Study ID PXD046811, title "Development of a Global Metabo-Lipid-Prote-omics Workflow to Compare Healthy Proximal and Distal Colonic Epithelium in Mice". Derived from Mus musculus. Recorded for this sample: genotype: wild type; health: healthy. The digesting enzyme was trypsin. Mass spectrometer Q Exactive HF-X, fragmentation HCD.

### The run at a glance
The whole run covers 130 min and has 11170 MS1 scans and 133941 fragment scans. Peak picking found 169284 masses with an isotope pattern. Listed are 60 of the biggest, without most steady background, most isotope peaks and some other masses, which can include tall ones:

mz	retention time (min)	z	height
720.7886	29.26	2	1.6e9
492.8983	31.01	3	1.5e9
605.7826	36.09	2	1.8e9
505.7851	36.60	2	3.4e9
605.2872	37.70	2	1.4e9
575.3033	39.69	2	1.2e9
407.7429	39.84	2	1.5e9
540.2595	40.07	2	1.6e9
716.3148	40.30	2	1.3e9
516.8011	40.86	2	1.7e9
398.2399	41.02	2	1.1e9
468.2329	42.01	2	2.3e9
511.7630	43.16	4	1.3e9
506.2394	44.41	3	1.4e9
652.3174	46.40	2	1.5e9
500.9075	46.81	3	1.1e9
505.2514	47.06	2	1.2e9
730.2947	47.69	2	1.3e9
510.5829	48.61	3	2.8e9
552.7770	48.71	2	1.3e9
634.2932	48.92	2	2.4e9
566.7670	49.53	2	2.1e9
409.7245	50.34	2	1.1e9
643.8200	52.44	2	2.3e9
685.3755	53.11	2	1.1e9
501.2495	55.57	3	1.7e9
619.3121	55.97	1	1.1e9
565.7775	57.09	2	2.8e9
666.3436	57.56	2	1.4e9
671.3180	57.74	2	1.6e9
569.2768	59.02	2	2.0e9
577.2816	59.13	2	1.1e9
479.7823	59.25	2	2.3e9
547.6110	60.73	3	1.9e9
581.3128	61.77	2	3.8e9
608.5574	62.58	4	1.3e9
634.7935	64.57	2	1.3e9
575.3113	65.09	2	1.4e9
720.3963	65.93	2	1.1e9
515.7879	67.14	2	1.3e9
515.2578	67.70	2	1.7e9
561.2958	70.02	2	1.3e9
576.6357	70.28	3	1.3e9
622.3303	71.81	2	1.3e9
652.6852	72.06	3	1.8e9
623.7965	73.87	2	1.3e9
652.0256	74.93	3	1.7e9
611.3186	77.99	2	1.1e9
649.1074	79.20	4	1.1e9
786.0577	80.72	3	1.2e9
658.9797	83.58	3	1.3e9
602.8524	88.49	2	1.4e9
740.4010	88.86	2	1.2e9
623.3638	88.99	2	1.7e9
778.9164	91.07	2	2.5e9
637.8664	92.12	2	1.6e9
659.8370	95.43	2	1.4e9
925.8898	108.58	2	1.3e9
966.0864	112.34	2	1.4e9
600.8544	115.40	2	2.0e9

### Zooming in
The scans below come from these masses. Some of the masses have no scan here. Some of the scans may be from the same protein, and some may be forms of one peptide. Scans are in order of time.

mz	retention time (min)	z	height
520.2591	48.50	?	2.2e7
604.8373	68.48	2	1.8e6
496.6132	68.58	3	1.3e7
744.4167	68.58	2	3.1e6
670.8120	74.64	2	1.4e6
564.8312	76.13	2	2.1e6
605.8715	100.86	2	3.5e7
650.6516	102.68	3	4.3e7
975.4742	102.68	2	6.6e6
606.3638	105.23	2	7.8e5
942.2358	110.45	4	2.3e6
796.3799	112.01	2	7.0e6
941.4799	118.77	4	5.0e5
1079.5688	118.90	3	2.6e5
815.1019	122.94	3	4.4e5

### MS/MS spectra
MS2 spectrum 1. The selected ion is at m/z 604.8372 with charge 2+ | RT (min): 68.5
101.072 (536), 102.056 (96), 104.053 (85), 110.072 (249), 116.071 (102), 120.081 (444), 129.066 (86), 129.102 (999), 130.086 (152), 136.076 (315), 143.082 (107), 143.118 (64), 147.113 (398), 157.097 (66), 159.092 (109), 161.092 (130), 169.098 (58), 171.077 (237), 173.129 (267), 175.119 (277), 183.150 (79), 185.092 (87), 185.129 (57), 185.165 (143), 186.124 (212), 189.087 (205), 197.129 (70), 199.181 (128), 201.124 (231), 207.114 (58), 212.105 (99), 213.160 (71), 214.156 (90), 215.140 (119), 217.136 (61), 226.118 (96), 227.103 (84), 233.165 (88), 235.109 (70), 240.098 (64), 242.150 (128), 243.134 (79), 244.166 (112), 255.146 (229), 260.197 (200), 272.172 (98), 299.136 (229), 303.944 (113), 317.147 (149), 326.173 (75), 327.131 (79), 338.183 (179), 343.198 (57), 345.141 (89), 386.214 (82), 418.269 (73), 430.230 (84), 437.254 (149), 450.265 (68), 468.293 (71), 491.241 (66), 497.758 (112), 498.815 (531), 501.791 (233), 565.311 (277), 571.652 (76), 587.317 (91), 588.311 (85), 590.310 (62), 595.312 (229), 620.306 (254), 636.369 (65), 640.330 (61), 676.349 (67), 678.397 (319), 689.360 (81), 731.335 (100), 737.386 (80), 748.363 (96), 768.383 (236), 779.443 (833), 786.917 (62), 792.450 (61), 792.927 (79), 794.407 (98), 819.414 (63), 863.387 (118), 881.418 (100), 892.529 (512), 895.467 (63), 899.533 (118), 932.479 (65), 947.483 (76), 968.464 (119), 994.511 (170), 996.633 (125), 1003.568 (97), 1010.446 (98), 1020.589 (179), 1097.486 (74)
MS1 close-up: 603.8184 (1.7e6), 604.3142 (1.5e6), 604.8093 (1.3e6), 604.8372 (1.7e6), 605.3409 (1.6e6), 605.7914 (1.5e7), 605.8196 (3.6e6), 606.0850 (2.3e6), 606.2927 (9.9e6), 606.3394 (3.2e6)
Matches:
#1 STQLTLQVYR [99%]
Source protein: Tripartite motif-containing protein 14 (Trim14, Q8BVW3)
Peaks accounted for: 101.072 -> Q immonium, 136.076 -> Y immonium, 161.092 -> a(2), 171.077 -> b(2)-H2O, 175.119 -> y(1), 189.087 -> b(2), 299.136 -> b(3)-H2O, 317.147 -> b(3), 338.183 -> y(2), 343.198 -> internal TQL, 430.230 -> b(4), 437.254 -> y(3), 501.791 -> y(8)-H2O^2, 565.311 -> y(4), 678.397 -> y(5), 779.443 -> y(6), 892.529 -> y(7), 1003.568 -> y(8)-NH3, 1020.589 -> y(8)
Likely co-fragmented peptide: LSFDQPNDFK, charge 2, m/z 605.79; its peaks: 147.113 -> y(1), 201.124 -> b(2), 620.306 -> y(5), 748.363 -> y(6), 863.387 -> y(7), 1097.486 -> y(9)

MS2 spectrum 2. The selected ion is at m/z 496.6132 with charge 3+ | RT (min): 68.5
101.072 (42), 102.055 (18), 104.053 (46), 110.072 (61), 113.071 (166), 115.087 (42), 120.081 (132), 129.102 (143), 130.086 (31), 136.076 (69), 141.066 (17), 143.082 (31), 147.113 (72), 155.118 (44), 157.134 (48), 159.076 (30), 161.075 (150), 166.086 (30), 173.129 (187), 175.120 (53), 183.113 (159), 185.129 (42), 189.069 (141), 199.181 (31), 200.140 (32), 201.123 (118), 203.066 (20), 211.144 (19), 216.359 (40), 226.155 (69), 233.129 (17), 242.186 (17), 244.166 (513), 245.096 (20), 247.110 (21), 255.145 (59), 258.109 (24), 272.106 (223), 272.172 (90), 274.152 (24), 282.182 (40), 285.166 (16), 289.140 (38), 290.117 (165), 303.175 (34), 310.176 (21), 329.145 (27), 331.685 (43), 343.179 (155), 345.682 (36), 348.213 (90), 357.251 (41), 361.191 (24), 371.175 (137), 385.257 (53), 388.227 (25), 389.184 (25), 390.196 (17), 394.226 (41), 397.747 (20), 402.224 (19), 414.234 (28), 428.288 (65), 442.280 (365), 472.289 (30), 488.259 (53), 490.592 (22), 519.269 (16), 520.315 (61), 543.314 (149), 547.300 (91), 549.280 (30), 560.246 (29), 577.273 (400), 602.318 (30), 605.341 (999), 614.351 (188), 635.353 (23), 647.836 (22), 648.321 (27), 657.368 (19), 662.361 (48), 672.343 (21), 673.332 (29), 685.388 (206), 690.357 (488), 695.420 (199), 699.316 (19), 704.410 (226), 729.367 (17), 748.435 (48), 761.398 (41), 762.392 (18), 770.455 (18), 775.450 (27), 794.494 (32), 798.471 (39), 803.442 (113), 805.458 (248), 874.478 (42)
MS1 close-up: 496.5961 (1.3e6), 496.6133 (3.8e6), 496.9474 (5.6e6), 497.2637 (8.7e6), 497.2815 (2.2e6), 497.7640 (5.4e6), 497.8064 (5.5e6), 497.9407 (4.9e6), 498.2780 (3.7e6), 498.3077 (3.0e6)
Matches:
#1 TVSRVAAPSLPDFK [85%]
Source protein: HSF-type DNA-binding domain-containing protein (Hsfy2, Q9D449)
Peaks accounted for: 120.081 -> F immonium, 129.102 -> y(1)-H2O, 130.086 -> y(1)-NH3, 147.113 -> y(1), 173.129 -> a(2), 183.113 -> b(2)-H2O, 201.123 -> b(2), 310.176 -> y(5)^2, 402.224 -> y(7)^2, 488.259 -> y(4)-H2O, 543.314 -> b(5), 602.318 -> y(5)-NH3, 614.351 -> b(6), 635.353 -> y(12)-H2O^2, 662.361 -> b(13)-H2O^2, 685.388 -> b(7), 803.442 -> y(7), 874.478 -> y(8)
Likely co-fragmented peptide: GMTVYGLPR, charge 2, m/z 497.26; its peaks: 175.120 -> y(1), 189.069 -> b(2), 272.172 -> y(2), 290.117 -> b(3), 385.257 -> y(3), 389.184 -> b(4), 442.280 -> y(4), 605.341 -> y(5), 704.410 -> y(6), 805.458 -> y(7)

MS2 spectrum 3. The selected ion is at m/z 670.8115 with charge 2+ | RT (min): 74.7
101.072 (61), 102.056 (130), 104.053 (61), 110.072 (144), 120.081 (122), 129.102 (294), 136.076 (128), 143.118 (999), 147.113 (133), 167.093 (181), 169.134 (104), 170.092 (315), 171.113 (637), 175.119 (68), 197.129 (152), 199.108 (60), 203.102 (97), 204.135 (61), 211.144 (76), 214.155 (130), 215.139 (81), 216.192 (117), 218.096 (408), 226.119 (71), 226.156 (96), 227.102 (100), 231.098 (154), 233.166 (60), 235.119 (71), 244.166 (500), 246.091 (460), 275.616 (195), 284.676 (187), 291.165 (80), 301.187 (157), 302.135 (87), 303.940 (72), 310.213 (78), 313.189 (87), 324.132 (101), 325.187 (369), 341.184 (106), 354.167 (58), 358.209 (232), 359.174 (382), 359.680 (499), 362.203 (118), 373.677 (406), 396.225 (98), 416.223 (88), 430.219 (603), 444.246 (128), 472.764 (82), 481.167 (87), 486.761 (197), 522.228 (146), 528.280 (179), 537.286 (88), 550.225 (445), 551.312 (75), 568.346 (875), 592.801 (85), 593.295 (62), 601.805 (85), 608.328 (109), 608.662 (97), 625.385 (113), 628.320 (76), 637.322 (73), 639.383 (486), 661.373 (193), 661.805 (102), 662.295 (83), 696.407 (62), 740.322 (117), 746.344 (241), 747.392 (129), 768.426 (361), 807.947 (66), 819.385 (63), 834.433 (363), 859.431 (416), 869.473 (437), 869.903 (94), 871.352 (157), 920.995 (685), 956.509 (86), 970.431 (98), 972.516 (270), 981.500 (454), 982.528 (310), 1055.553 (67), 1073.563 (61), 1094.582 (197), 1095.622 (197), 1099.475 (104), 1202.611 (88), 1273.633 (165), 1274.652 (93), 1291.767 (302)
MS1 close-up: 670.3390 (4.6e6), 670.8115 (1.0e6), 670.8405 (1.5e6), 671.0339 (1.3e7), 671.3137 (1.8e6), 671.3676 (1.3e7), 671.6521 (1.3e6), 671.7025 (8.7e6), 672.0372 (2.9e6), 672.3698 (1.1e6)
Matches:
#1 QIEVMDDFSTR [90%]
Source protein: Tripartite motif-containing protein 14 (Trim14, Q8BVW3)
Peaks accounted for: 101.072 -> a(1), 102.056 -> E immonium, 104.053 -> M immonium, 120.081 -> F immonium, 175.119 -> y(1), 214.155 -> a(2), 354.167 -> b(3)-NH3, 661.805 -> prec-H2O^2, 662.295 -> prec-NH3^2, 740.322 -> y(6), 970.431 -> y(8), 1099.475 -> y(9)
Likely co-fragmented peptide: NMLFSGTNIASGK, charge 2, m/z 670.34; its peaks: 147.113 -> y(1), 204.135 -> y(2), 246.091 -> b(2), 291.165 -> y(3), 359.174 -> b(3), 362.203 -> y(4), 834.433 -> y(9), 981.500 -> y(10), 1094.582 -> y(11)

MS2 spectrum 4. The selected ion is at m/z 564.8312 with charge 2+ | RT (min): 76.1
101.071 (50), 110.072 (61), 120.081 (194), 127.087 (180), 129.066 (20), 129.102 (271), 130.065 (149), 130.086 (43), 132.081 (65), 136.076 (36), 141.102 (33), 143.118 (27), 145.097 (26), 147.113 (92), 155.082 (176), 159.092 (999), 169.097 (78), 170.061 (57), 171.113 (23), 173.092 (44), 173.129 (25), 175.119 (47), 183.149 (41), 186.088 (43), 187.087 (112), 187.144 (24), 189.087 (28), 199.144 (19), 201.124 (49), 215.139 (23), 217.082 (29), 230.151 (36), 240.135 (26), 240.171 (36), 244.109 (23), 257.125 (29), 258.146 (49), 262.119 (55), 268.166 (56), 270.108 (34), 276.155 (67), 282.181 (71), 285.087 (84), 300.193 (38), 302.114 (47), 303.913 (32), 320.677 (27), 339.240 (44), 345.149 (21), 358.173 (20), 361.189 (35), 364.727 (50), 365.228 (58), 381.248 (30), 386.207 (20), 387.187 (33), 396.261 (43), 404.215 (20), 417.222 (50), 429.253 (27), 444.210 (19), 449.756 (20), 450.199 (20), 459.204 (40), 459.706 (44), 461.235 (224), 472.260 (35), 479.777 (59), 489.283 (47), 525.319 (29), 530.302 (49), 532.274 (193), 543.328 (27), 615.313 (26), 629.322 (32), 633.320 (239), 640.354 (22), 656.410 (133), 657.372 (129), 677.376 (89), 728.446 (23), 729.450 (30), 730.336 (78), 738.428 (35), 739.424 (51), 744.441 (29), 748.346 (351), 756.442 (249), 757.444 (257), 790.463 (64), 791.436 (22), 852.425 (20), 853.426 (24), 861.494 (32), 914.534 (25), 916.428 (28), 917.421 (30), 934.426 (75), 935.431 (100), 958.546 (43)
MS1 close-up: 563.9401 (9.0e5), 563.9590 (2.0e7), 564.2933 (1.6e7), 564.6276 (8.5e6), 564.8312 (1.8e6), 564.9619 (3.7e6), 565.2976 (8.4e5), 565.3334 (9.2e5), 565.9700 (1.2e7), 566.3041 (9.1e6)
Matches:
#1 VAPALFIGNAR [90%]
Source protein: Dual specificity phosphatase 28 (Dusp28, Q8BTR5)
Peaks accounted for: 120.081 -> F immonium, 143.118 -> a(2), 171.113 -> b(2), 175.119 -> y(1), 240.171 -> a(3), 268.166 -> b(3), 417.222 -> y(4), 479.777 -> y(9)^2, 530.302 -> y(5), 677.376 -> y(6), 790.463 -> y(7), 861.494 -> y(8), 958.546 -> y(9)
Likely co-fragmented peptide: GPIKFNVWDTAGQEK, charge 3, m/z 563.96; its peaks: 147.113 -> y(1), 155.082 -> b(2), 276.155 -> y(2), 396.261 -> b(4), 404.215 -> y(3), 461.235 -> y(4), 532.274 -> y(5), 543.328 -> b(5), 633.320 -> y(6), 657.372 -> b(6), 748.346 -> y(7), 756.442 -> b(7), 934.426 -> y(8)

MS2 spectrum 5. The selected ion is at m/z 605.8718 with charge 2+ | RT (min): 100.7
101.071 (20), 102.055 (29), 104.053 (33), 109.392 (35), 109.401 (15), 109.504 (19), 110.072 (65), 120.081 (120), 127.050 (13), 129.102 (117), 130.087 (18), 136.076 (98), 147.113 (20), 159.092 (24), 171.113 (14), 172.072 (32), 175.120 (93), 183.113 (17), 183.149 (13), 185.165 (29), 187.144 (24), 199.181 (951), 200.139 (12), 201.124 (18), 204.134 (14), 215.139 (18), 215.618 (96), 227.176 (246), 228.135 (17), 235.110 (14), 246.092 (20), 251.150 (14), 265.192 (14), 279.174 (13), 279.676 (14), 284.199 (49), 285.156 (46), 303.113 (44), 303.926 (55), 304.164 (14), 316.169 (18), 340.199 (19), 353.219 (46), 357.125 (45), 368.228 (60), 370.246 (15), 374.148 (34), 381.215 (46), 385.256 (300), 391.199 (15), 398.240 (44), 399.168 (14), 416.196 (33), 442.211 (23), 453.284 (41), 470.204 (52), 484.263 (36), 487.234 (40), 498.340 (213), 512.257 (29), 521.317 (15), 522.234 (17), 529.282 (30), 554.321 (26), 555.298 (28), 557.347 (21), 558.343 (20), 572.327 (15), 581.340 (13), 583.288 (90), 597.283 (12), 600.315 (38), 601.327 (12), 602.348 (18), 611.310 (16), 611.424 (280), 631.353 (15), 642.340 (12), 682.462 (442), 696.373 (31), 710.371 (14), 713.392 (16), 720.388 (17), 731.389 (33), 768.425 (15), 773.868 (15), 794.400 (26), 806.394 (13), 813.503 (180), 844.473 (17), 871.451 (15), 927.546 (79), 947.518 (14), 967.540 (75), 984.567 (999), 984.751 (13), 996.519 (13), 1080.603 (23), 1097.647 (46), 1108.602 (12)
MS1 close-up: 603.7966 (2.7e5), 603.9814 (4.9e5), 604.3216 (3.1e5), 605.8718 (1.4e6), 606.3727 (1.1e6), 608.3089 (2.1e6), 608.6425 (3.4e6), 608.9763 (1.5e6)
Matches:
#1 LIGNMALLPLR [99%]
Source protein: Actin-related protein 2/3 complex subunit 3 (Arpc3, Q9JM76)
Peaks accounted for: 104.053 -> M immonium, 171.113 -> internal IG, 172.072 -> internal GN, 175.120 -> y(1), 199.181 -> a(2), 227.176 -> b(2), 246.092 -> internal NM, 284.199 -> b(3), 285.156 -> internal IGN, 303.113 -> internal GNM, 316.169 -> internal MAL, 368.228 -> y(3)-NH3, 370.246 -> a(4), 374.148 -> internal GNMA, 381.215 -> b(4)-NH3, 385.256 -> y(3), 398.240 -> b(4), 416.196 -> internal IGNM, 498.340 -> y(4), 512.257 -> b(5)-NH3, 529.282 -> b(5), 572.327 -> a(6), 583.288 -> b(6)-NH3, 600.315 -> b(6), 611.424 -> y(5), 682.462 -> y(6), 696.373 -> b(7)-NH3, 813.503 -> y(7), 927.546 -> y(8), 967.540 -> y(9)-NH3, 984.567 -> y(9), 1097.647 -> y(10)

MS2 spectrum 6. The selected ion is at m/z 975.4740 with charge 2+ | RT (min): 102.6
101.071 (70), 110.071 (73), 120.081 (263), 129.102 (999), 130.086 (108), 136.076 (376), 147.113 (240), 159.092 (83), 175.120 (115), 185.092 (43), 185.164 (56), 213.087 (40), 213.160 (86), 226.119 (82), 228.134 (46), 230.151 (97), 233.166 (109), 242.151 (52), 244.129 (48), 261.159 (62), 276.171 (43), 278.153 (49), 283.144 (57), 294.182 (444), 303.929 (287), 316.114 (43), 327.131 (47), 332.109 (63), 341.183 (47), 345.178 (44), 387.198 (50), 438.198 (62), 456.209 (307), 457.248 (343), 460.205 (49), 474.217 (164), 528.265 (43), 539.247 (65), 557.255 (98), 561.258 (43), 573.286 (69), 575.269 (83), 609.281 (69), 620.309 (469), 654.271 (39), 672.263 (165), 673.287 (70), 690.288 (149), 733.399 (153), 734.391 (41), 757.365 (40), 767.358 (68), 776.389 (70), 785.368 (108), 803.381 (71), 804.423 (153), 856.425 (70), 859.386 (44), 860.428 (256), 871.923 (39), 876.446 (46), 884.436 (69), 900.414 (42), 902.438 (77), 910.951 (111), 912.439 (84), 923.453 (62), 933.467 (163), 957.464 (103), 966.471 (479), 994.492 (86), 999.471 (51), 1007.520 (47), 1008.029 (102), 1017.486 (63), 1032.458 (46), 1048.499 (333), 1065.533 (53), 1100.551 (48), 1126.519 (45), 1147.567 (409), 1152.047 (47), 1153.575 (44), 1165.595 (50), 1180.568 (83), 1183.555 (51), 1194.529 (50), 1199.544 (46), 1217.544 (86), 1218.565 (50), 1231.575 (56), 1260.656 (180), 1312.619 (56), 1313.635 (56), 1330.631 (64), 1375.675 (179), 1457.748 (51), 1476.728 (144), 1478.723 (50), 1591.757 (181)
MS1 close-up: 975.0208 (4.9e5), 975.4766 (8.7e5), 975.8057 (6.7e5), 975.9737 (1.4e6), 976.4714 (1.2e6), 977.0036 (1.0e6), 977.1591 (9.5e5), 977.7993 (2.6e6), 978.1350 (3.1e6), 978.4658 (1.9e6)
Matches:
#1 ETKDTDIVDEAIYYFK [99%]
Source protein: Actin-related protein 2/3 complex subunit 3 (Arpc3, Q9JM76)
Peaks accounted for: 120.081 -> F immonium, 129.102 -> y(1)-H2O, 130.086 -> y(1)-NH3, 136.076 -> Y immonium, 147.113 -> y(1), 185.164 -> internal IV-CO, 213.087 -> b(2)-H2O, 213.160 -> internal IV, 230.151 -> internal TK, 244.129 -> internal KD, 276.171 -> y(2)-H2O, 294.182 -> y(2), 316.114 -> internal DEA, 327.131 -> internal YY, 332.109 -> internal DTD, 341.183 -> b(3)-H2O, 345.178 -> internal TKD, 456.209 -> b(4)-H2O, 457.248 -> y(3), 460.205 -> internal KDTD, 474.217 -> b(4), 557.255 -> b(5)-H2O, 575.269 -> b(5), 609.281 -> b(11)^2, 620.309 -> y(4), 690.288 -> b(6), 733.399 -> y(5), 785.368 -> b(7)-H2O, 803.381 -> b(7), 804.423 -> y(6), 860.428 -> y(14)^2, 884.436 -> b(8)-H2O, 902.438 -> b(8), 910.951 -> y(15)^2, 933.467 -> y(7), 966.471 -> prec-H2O^2, 999.471 -> b(9)-H2O, 1017.486 -> b(9), 1048.499 -> y(8), 1147.567 -> y(9), 1199.544 -> b(11)-H2O, 1217.544 -> b(11), 1260.656 -> y(10), 1312.619 -> b(12)-H2O, 1313.635 -> b(12)-NH3, 1330.631 -> b(12), 1375.675 -> y(11), 1476.728 -> y(12), 1591.757 -> y(13)

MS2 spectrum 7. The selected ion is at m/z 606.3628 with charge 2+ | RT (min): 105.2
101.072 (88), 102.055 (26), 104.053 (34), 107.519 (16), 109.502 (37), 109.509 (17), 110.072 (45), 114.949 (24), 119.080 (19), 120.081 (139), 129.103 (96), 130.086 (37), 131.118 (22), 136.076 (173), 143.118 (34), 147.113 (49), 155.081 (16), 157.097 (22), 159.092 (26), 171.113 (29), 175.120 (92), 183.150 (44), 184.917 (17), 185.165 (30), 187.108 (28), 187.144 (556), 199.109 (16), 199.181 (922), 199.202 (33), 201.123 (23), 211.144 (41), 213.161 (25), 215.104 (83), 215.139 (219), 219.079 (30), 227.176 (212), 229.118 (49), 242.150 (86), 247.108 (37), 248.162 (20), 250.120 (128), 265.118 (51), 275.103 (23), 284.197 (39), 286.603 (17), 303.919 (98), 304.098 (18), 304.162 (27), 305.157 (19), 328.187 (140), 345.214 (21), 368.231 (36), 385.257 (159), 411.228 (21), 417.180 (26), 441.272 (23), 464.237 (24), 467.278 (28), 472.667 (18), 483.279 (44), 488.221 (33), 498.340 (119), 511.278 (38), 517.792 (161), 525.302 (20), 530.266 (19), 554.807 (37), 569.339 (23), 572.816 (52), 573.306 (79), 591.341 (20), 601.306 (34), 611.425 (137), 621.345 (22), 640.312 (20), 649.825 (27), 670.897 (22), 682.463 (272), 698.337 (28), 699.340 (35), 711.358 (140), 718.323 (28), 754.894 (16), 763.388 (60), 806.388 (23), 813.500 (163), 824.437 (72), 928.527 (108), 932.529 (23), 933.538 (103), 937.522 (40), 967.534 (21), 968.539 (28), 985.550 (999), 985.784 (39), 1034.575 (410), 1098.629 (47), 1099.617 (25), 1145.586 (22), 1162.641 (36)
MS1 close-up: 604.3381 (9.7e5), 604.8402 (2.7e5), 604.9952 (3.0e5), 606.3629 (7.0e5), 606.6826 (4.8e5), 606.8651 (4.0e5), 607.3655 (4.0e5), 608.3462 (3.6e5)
Relative to scan 5, the neutral mass is about 0.98 Da heavier. The peaks in common include that scan's b(2), b(3), y(1), y(3), y(4), y(5), y(6) and y(7). Shifted by that mass: scan 5's b(5) to 530.266, b(6) to 601.306, y(8) to 928.527, y(9) to 985.550, y(10) to 1098.629.
Matches:
#1 LIGN(deam)MALLPLR [99%]
Source protein: Actin-related protein 2/3 complex subunit 3 (Arpc3, Q9JM76)
Peaks accounted for: 104.053 -> M immonium, 143.118 -> internal IG-CO, 171.113 -> internal IG, 175.120 -> y(1), 183.150 -> internal LP-CO, 199.181 -> a(2), 211.144 -> internal LP, 227.176 -> b(2), 284.197 -> b(3), 304.098 -> internal GN(deam)M, 368.231 -> y(3)-NH3, 385.257 -> y(3), 417.180 -> internal IGN(deam)M, 498.340 -> y(4), 530.266 -> b(5), 573.306 -> a(6), 601.306 -> b(6), 611.425 -> y(5), 682.463 -> y(6), 813.500 -> y(7), 928.527 -> y(8), 985.550 -> y(9), 1098.629 -> y(10)

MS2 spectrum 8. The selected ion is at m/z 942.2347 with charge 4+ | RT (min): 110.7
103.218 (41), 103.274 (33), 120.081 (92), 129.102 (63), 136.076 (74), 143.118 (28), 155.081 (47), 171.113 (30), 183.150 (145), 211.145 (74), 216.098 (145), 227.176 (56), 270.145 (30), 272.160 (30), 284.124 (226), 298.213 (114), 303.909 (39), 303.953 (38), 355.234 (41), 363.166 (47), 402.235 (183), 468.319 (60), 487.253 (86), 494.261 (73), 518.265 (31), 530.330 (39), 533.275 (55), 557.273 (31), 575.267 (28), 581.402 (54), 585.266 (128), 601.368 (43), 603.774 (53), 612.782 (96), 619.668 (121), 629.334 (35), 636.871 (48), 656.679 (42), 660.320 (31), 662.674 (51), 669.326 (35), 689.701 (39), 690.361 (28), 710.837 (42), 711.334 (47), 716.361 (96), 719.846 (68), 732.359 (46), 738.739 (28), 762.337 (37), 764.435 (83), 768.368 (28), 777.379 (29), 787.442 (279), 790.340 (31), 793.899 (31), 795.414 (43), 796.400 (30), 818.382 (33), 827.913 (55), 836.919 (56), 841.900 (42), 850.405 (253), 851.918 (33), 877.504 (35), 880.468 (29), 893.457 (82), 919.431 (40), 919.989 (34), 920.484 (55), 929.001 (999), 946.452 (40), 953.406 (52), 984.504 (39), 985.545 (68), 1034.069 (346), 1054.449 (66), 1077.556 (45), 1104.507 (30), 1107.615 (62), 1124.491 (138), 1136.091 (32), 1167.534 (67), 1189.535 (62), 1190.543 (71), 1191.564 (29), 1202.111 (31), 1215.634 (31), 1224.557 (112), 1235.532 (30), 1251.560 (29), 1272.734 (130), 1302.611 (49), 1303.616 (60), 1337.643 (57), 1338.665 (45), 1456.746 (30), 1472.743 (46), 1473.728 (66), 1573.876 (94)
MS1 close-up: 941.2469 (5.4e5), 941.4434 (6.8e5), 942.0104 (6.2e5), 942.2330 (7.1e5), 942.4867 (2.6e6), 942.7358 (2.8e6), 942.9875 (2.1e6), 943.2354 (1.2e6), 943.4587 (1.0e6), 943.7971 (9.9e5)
Matches:
#1 SQGEKEMYTLGITNFPIPGEPGFPLNAIYAKPASK [99%]
Source protein: Actin-related protein 2/3 complex subunit 3 (Arpc3, Q9JM76)
Peaks accounted for: 120.081 -> F immonium, 129.102 -> y(1)-H2O, 136.076 -> Y immonium, 143.118 -> internal LG-CO, 155.081 -> internal PG, 171.113 -> internal LG, 183.150 -> internal PI-CO, 211.145 -> internal PI, 216.098 -> b(2), 272.160 -> internal TLG, 284.124 -> internal PGE, 363.166 -> internal TNF, 402.235 -> y(4), 494.261 -> internal PIPGE, 530.330 -> y(5), 575.267 -> b(10)-H2O^2, 585.266 -> internal PGEPGF, 601.368 -> y(6), 603.774 -> b(11)-H2O^2, 612.782 -> b(11)^2, 619.668 -> y(18)^3, 636.871 -> y(12)^2, 660.320 -> b(12)-H2O^2, 669.326 -> b(12)^2, 710.837 -> b(13)-H2O^2, 711.334 -> b(13)-NH3^2, 719.846 -> b(13)^2, 738.739 -> y(21)^3, 764.435 -> y(7), 787.442 -> y(15)^2, 790.340 -> b(7), 850.405 -> b(15)^2, 880.468 -> y(17)^2, 919.989 -> y(18)-H2O^2, 920.484 -> y(18)-NH3^2, 929.001 -> y(18)^2, 953.406 -> b(8), 985.545 -> y(19)^2, 1034.069 -> y(20)^2, 1054.449 -> b(9), 1167.534 -> b(10), 1224.557 -> b(11), 1272.734 -> y(12), 1337.643 -> b(12), 1573.876 -> y(15)
Likely co-fragmented peptide: ILAIGLINEALDEGDAQK, charge 2, m/z 942.01; its peaks: 227.176 -> b(2), 298.213 -> b(3), 468.319 -> b(5), 581.402 -> b(6), 946.452 -> y(9), 1189.535 -> y(11), 1302.611 -> y(12)

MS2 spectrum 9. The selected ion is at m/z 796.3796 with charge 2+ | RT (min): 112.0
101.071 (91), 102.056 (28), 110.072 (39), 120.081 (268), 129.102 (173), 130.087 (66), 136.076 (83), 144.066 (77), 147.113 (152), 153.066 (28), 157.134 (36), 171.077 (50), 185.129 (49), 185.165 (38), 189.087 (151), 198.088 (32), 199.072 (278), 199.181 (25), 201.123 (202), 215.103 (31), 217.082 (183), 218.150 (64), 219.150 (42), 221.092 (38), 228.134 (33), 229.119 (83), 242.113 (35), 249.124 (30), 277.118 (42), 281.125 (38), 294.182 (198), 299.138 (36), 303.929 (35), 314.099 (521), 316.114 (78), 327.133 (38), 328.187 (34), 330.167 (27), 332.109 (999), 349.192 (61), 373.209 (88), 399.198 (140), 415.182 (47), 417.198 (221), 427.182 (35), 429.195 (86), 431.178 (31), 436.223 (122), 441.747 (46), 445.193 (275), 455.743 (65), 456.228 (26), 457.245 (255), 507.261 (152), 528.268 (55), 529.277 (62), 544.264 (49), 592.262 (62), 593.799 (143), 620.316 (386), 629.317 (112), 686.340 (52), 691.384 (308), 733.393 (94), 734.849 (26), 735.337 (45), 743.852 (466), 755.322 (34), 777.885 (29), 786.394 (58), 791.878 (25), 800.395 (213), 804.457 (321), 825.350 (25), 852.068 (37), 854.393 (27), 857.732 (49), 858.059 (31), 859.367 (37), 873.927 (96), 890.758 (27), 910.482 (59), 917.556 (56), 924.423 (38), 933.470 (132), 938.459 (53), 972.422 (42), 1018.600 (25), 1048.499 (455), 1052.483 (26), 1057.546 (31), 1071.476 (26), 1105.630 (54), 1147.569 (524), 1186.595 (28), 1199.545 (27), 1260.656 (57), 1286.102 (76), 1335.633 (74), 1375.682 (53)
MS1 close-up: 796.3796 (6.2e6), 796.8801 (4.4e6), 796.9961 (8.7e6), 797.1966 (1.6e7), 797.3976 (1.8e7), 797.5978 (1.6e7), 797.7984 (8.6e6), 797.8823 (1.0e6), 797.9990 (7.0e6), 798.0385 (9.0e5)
Against scan 6, the neutral mass is about 358.19 Da lighter. The peaks in common include scan 6's y(2), y(3), y(5), y(7), y(8), y(9), y(10) and y(11). Moved by the same mass: scan 6's b(5) to 217.082 (b(2) here), b(7) to 445.193 (b(4) here), b(11) to 859.367 (b(8) here).
Matches:
#1 DTDIVDEAIYYFK [99%]
Source protein: Actin-related protein 2/3 complex subunit 3 (Arpc3, Q9JM76)
Peaks accounted for: 102.056 -> E immonium, 120.081 -> F immonium, 129.102 -> y(1)-H2O, 130.087 -> y(1)-NH3, 136.076 -> Y immonium, 147.113 -> y(1), 157.134 -> internal AI-CO, 185.129 -> internal AI, 189.087 -> a(2), 199.072 -> b(2)-H2O, 201.123 -> internal DI-CO, 215.103 -> internal VD, 217.082 -> b(2), 229.119 -> internal DI, 294.182 -> y(2), 299.138 -> internal YY-CO, 314.099 -> b(3)-H2O, 316.114 -> internal DEA, 327.133 -> internal YY, 328.187 -> internal DIV, 330.167 -> internal TDI, 332.109 -> b(3), 415.182 -> internal VDEA, 417.198 -> a(4), 427.182 -> b(4)-H2O, 445.193 -> b(4), 457.245 -> y(3), 544.264 -> b(5), 733.393 -> y(5), 859.367 -> b(8), 933.470 -> y(7), 1048.499 -> y(8), 1147.569 -> y(9), 1260.656 -> y(10), 1375.682 -> y(11)

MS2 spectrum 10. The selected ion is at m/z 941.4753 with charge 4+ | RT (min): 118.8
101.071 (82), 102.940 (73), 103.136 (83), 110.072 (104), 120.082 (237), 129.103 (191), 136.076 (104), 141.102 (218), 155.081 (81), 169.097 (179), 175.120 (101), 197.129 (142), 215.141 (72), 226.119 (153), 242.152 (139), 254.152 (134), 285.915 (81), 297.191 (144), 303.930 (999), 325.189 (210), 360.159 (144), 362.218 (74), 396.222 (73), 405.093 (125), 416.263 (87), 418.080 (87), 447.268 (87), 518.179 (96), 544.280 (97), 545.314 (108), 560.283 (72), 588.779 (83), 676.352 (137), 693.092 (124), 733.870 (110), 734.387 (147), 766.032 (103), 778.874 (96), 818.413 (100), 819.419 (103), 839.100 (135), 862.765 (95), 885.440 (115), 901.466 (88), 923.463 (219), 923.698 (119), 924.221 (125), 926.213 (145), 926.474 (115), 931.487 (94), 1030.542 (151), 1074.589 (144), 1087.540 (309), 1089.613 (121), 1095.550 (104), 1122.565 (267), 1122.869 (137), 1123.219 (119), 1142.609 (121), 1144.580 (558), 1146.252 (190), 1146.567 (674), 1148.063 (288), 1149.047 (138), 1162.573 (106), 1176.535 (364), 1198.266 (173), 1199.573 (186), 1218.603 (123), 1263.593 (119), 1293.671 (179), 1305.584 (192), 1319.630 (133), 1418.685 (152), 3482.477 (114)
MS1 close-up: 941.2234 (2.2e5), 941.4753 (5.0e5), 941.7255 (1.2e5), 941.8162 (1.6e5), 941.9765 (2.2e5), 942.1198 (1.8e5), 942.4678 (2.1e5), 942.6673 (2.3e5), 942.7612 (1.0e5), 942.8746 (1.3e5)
Matches:
#1 APGVAELRVPVFDDPAEDLLTHLEPTC(cam)AAMEAAVR as its M+2 isotope [90%]
Source protein: Dual specificity phosphatase 28 (Dusp28, Q8BTR5)
Peaks accounted for: 110.072 -> H immonium, 120.082 -> F immonium, 141.102 -> a(2), 169.097 -> b(2), 175.120 -> y(1), 226.119 -> b(3), 242.152 -> internal AAV, 254.152 -> internal PGV, 297.191 -> a(4), 325.189 -> b(4), 396.222 -> b(5), 416.263 -> y(4), 447.268 -> b(9)^2, 545.314 -> y(5), 588.779 -> y(11)^2, 676.352 -> y(6), 818.413 -> y(8), 819.419 -> b(23)^3, 885.440 -> y(16)^2, 1122.565 -> y(30)^3, 1146.252 -> y(31)^3, 1148.063 -> y(21)^2, 1176.535 -> y(11), 1198.266 -> y(33)^3, 1305.584 -> y(12), 1418.685 -> y(13)

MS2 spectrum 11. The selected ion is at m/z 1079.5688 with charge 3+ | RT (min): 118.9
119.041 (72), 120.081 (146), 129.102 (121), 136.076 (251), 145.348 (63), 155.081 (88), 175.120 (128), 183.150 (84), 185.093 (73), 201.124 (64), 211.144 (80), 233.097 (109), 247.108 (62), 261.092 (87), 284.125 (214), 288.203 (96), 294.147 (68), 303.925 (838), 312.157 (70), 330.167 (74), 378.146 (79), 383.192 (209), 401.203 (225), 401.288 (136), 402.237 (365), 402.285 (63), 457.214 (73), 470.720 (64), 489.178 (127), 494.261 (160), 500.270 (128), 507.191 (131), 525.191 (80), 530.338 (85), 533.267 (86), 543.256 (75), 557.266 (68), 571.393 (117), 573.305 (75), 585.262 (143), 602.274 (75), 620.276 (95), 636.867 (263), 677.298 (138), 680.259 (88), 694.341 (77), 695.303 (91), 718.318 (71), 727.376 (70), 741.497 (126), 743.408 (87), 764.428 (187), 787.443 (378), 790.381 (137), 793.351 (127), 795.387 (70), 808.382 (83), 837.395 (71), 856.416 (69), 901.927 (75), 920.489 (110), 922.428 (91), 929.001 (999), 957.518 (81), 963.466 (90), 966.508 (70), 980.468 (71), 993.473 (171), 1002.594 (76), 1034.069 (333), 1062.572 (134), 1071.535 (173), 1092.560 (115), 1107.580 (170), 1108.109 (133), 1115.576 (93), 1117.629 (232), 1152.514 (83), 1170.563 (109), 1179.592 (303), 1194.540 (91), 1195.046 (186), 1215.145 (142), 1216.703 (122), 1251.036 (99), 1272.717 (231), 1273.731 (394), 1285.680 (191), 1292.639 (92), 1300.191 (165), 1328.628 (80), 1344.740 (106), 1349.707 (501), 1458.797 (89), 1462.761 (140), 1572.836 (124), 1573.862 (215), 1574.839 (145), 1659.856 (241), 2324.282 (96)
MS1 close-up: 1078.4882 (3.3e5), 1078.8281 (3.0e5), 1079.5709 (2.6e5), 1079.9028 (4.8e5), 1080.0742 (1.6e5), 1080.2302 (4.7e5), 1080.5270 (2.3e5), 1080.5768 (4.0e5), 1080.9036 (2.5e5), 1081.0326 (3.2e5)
Relative to scan 8, the neutral mass is about 529.23 Da lighter. The peaks in common include that scan's y(5), y(7), y(12), y(12)^2, y(15), y(15)^2, y(18)^2 and y(20)^2.
Matches:
#1 EMYTLGITNFPIPGEPGFPLNAIYAKPASK [90%]
Source protein: Actin-related protein 2/3 complex subunit 3 (Arpc3, Q9JM76)
Peaks accounted for: 120.081 -> F immonium, 129.102 -> y(1)-H2O, 136.076 -> Y immonium, 233.097 -> a(2), 261.092 -> b(2), 284.125 -> internal PGE, 402.237 -> y(4), 494.261 -> internal PIPGE, 507.191 -> b(4)-H2O, 525.191 -> b(4), 530.338 -> y(5), 585.262 -> internal PGEPGF, 620.276 -> b(5)-H2O, 636.867 -> y(12)^2, 677.298 -> b(6)-H2O, 695.303 -> b(6), 764.428 -> y(7), 787.443 -> y(15)^2, 790.381 -> b(7)-H2O, 808.382 -> b(7), 920.489 -> y(18)-NH3^2, 929.001 -> y(18)^2, 1034.069 -> y(20)^2, 1107.580 -> y(21)^2, 1170.563 -> b(10), 1215.145 -> y(23)^2, 1272.717 -> y(12), 1300.191 -> y(25)^2, 1458.797 -> y(14)-H2O, 1573.862 -> y(15)
Likely co-fragmented peptide: DLTAVSNNAGVDNFGLGLLLR, charge 2, m/z 1080.08; its peaks: 175.120 -> y(1), 288.203 -> y(2), 330.167 -> b(3), 401.203 -> b(4), 401.288 -> y(3), 500.270 -> b(5), 571.393 -> y(5), 741.497 -> y(7), 1117.629 -> y(10), 1216.703 -> y(11), 1273.731 -> y(12), 1572.836 -> y(15)

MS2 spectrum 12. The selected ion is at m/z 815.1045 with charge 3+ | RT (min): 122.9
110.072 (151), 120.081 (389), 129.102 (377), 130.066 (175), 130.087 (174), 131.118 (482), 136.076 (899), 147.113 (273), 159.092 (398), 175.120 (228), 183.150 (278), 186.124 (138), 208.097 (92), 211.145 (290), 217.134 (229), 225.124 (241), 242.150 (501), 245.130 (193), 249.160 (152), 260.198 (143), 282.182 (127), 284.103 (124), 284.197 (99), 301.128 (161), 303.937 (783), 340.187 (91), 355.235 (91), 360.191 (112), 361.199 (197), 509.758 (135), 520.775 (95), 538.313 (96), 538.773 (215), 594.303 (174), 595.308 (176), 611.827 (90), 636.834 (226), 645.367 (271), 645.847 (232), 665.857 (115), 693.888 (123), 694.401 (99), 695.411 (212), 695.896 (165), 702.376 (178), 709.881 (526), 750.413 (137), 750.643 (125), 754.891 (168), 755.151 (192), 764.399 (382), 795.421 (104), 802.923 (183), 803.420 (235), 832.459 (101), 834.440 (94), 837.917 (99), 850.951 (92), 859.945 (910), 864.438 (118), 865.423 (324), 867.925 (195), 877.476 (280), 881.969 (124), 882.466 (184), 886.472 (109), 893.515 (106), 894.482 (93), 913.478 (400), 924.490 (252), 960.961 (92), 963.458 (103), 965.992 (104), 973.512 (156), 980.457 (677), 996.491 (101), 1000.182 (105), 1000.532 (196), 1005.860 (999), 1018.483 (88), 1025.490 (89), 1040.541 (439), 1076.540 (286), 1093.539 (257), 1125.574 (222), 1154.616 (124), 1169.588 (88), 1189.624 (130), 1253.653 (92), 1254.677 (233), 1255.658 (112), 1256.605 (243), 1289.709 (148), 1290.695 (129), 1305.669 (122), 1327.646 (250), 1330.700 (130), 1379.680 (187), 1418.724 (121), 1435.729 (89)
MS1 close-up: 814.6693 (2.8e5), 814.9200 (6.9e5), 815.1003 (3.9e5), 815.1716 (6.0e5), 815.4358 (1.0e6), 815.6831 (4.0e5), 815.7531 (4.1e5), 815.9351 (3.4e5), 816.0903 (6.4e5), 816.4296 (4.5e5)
Matches:
#1 NEADRTLIYITLYISEC(cam)LKK [90%]
Source protein: Actin-related protein 2/3 complex subunit 3 (Arpc3, Q9JM76)
Peaks accounted for: 129.102 -> y(1)-H2O, 130.087 -> y(1)-NH3, 136.076 -> Y immonium, 147.113 -> y(1), 520.775 -> y(8)^2, 538.773 -> b(9)^2, 595.308 -> b(10)^2, 636.834 -> b(11)-H2O^2, 645.847 -> b(11)^2, 702.376 -> b(12)^2, 764.399 -> y(6), 877.476 -> y(7), 913.478 -> b(8), 1040.541 -> y(8), 1076.540 -> b(9), 1189.624 -> b(10), 1254.677 -> y(10)
Likely co-fragmented peptide: GILAVAWSMADPELLLSC(cam)GKDAK, charge 3, m/z 815.75; its peaks: 284.197 -> b(3), 355.235 -> b(4), 1000.532 -> b(10), 1330.700 -> y(12)

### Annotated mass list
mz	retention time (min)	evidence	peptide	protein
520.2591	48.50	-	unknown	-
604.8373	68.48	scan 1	STQLTLQVYR	Trim14
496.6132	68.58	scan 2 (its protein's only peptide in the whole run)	TVSRVAAPSLPDFK	Hsfy2 (rests on one peptide)
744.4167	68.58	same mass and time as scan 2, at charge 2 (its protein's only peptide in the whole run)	TVSRVAAPSLPDFK	Hsfy2 (rests on one peptide)
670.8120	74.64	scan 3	QIEVMDDFSTR	Trim14
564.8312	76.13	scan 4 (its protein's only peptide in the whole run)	VAPALFIGNAR	Dusp28 (rests on one peptide)
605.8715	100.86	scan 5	LIGNMALLPLR	Arpc3
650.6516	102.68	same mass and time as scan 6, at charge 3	ETKDTDIVDEAIYYFK	Arpc3
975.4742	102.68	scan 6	ETKDTDIVDEAIYYFK	Arpc3
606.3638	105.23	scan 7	LIGN(deam)MALLPLR	Arpc3
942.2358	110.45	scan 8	SQGEKEMYTLGITNFPIPGEPGFPLNAIYAKPASK	Arpc3
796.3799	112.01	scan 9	DTDIVDEAIYYFK	Arpc3
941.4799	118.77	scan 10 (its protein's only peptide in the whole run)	APGVAELRVPVFDDPAEDLLTHLEPTC(cam)AAMEAAVR as its M+2 isotope	Dusp28 (rests on one peptide)
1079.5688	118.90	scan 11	EMYTLGITNFPIPGEPGFPLNAIYAKPASK	Arpc3
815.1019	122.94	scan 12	NEADRTLIYITLYISEC(cam)LKK	Arpc3

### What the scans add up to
- Scans 1 and 3: 2 peptides of Tripartite motif-containing protein 14 (Trim14, Q8BVW3). These scans cover residues 134-143 and 152-162 of its 440 residues.
- Scans 4 and 10: 2 peptides of Dual specificity phosphatase 28 (Dusp28, Q8BTR5). These scans cover residues 14-24 and 52-86 of its 163 residues.
- Scans 5, 6, 7, 8, 9, 11 and 12: 6 peptides of Actin-related protein 2/3 complex subunit 3 (Arpc3, Q9JM76). These scans cover residues 15-25, 35-50, 62-81 and 89-123 of its 178 residues.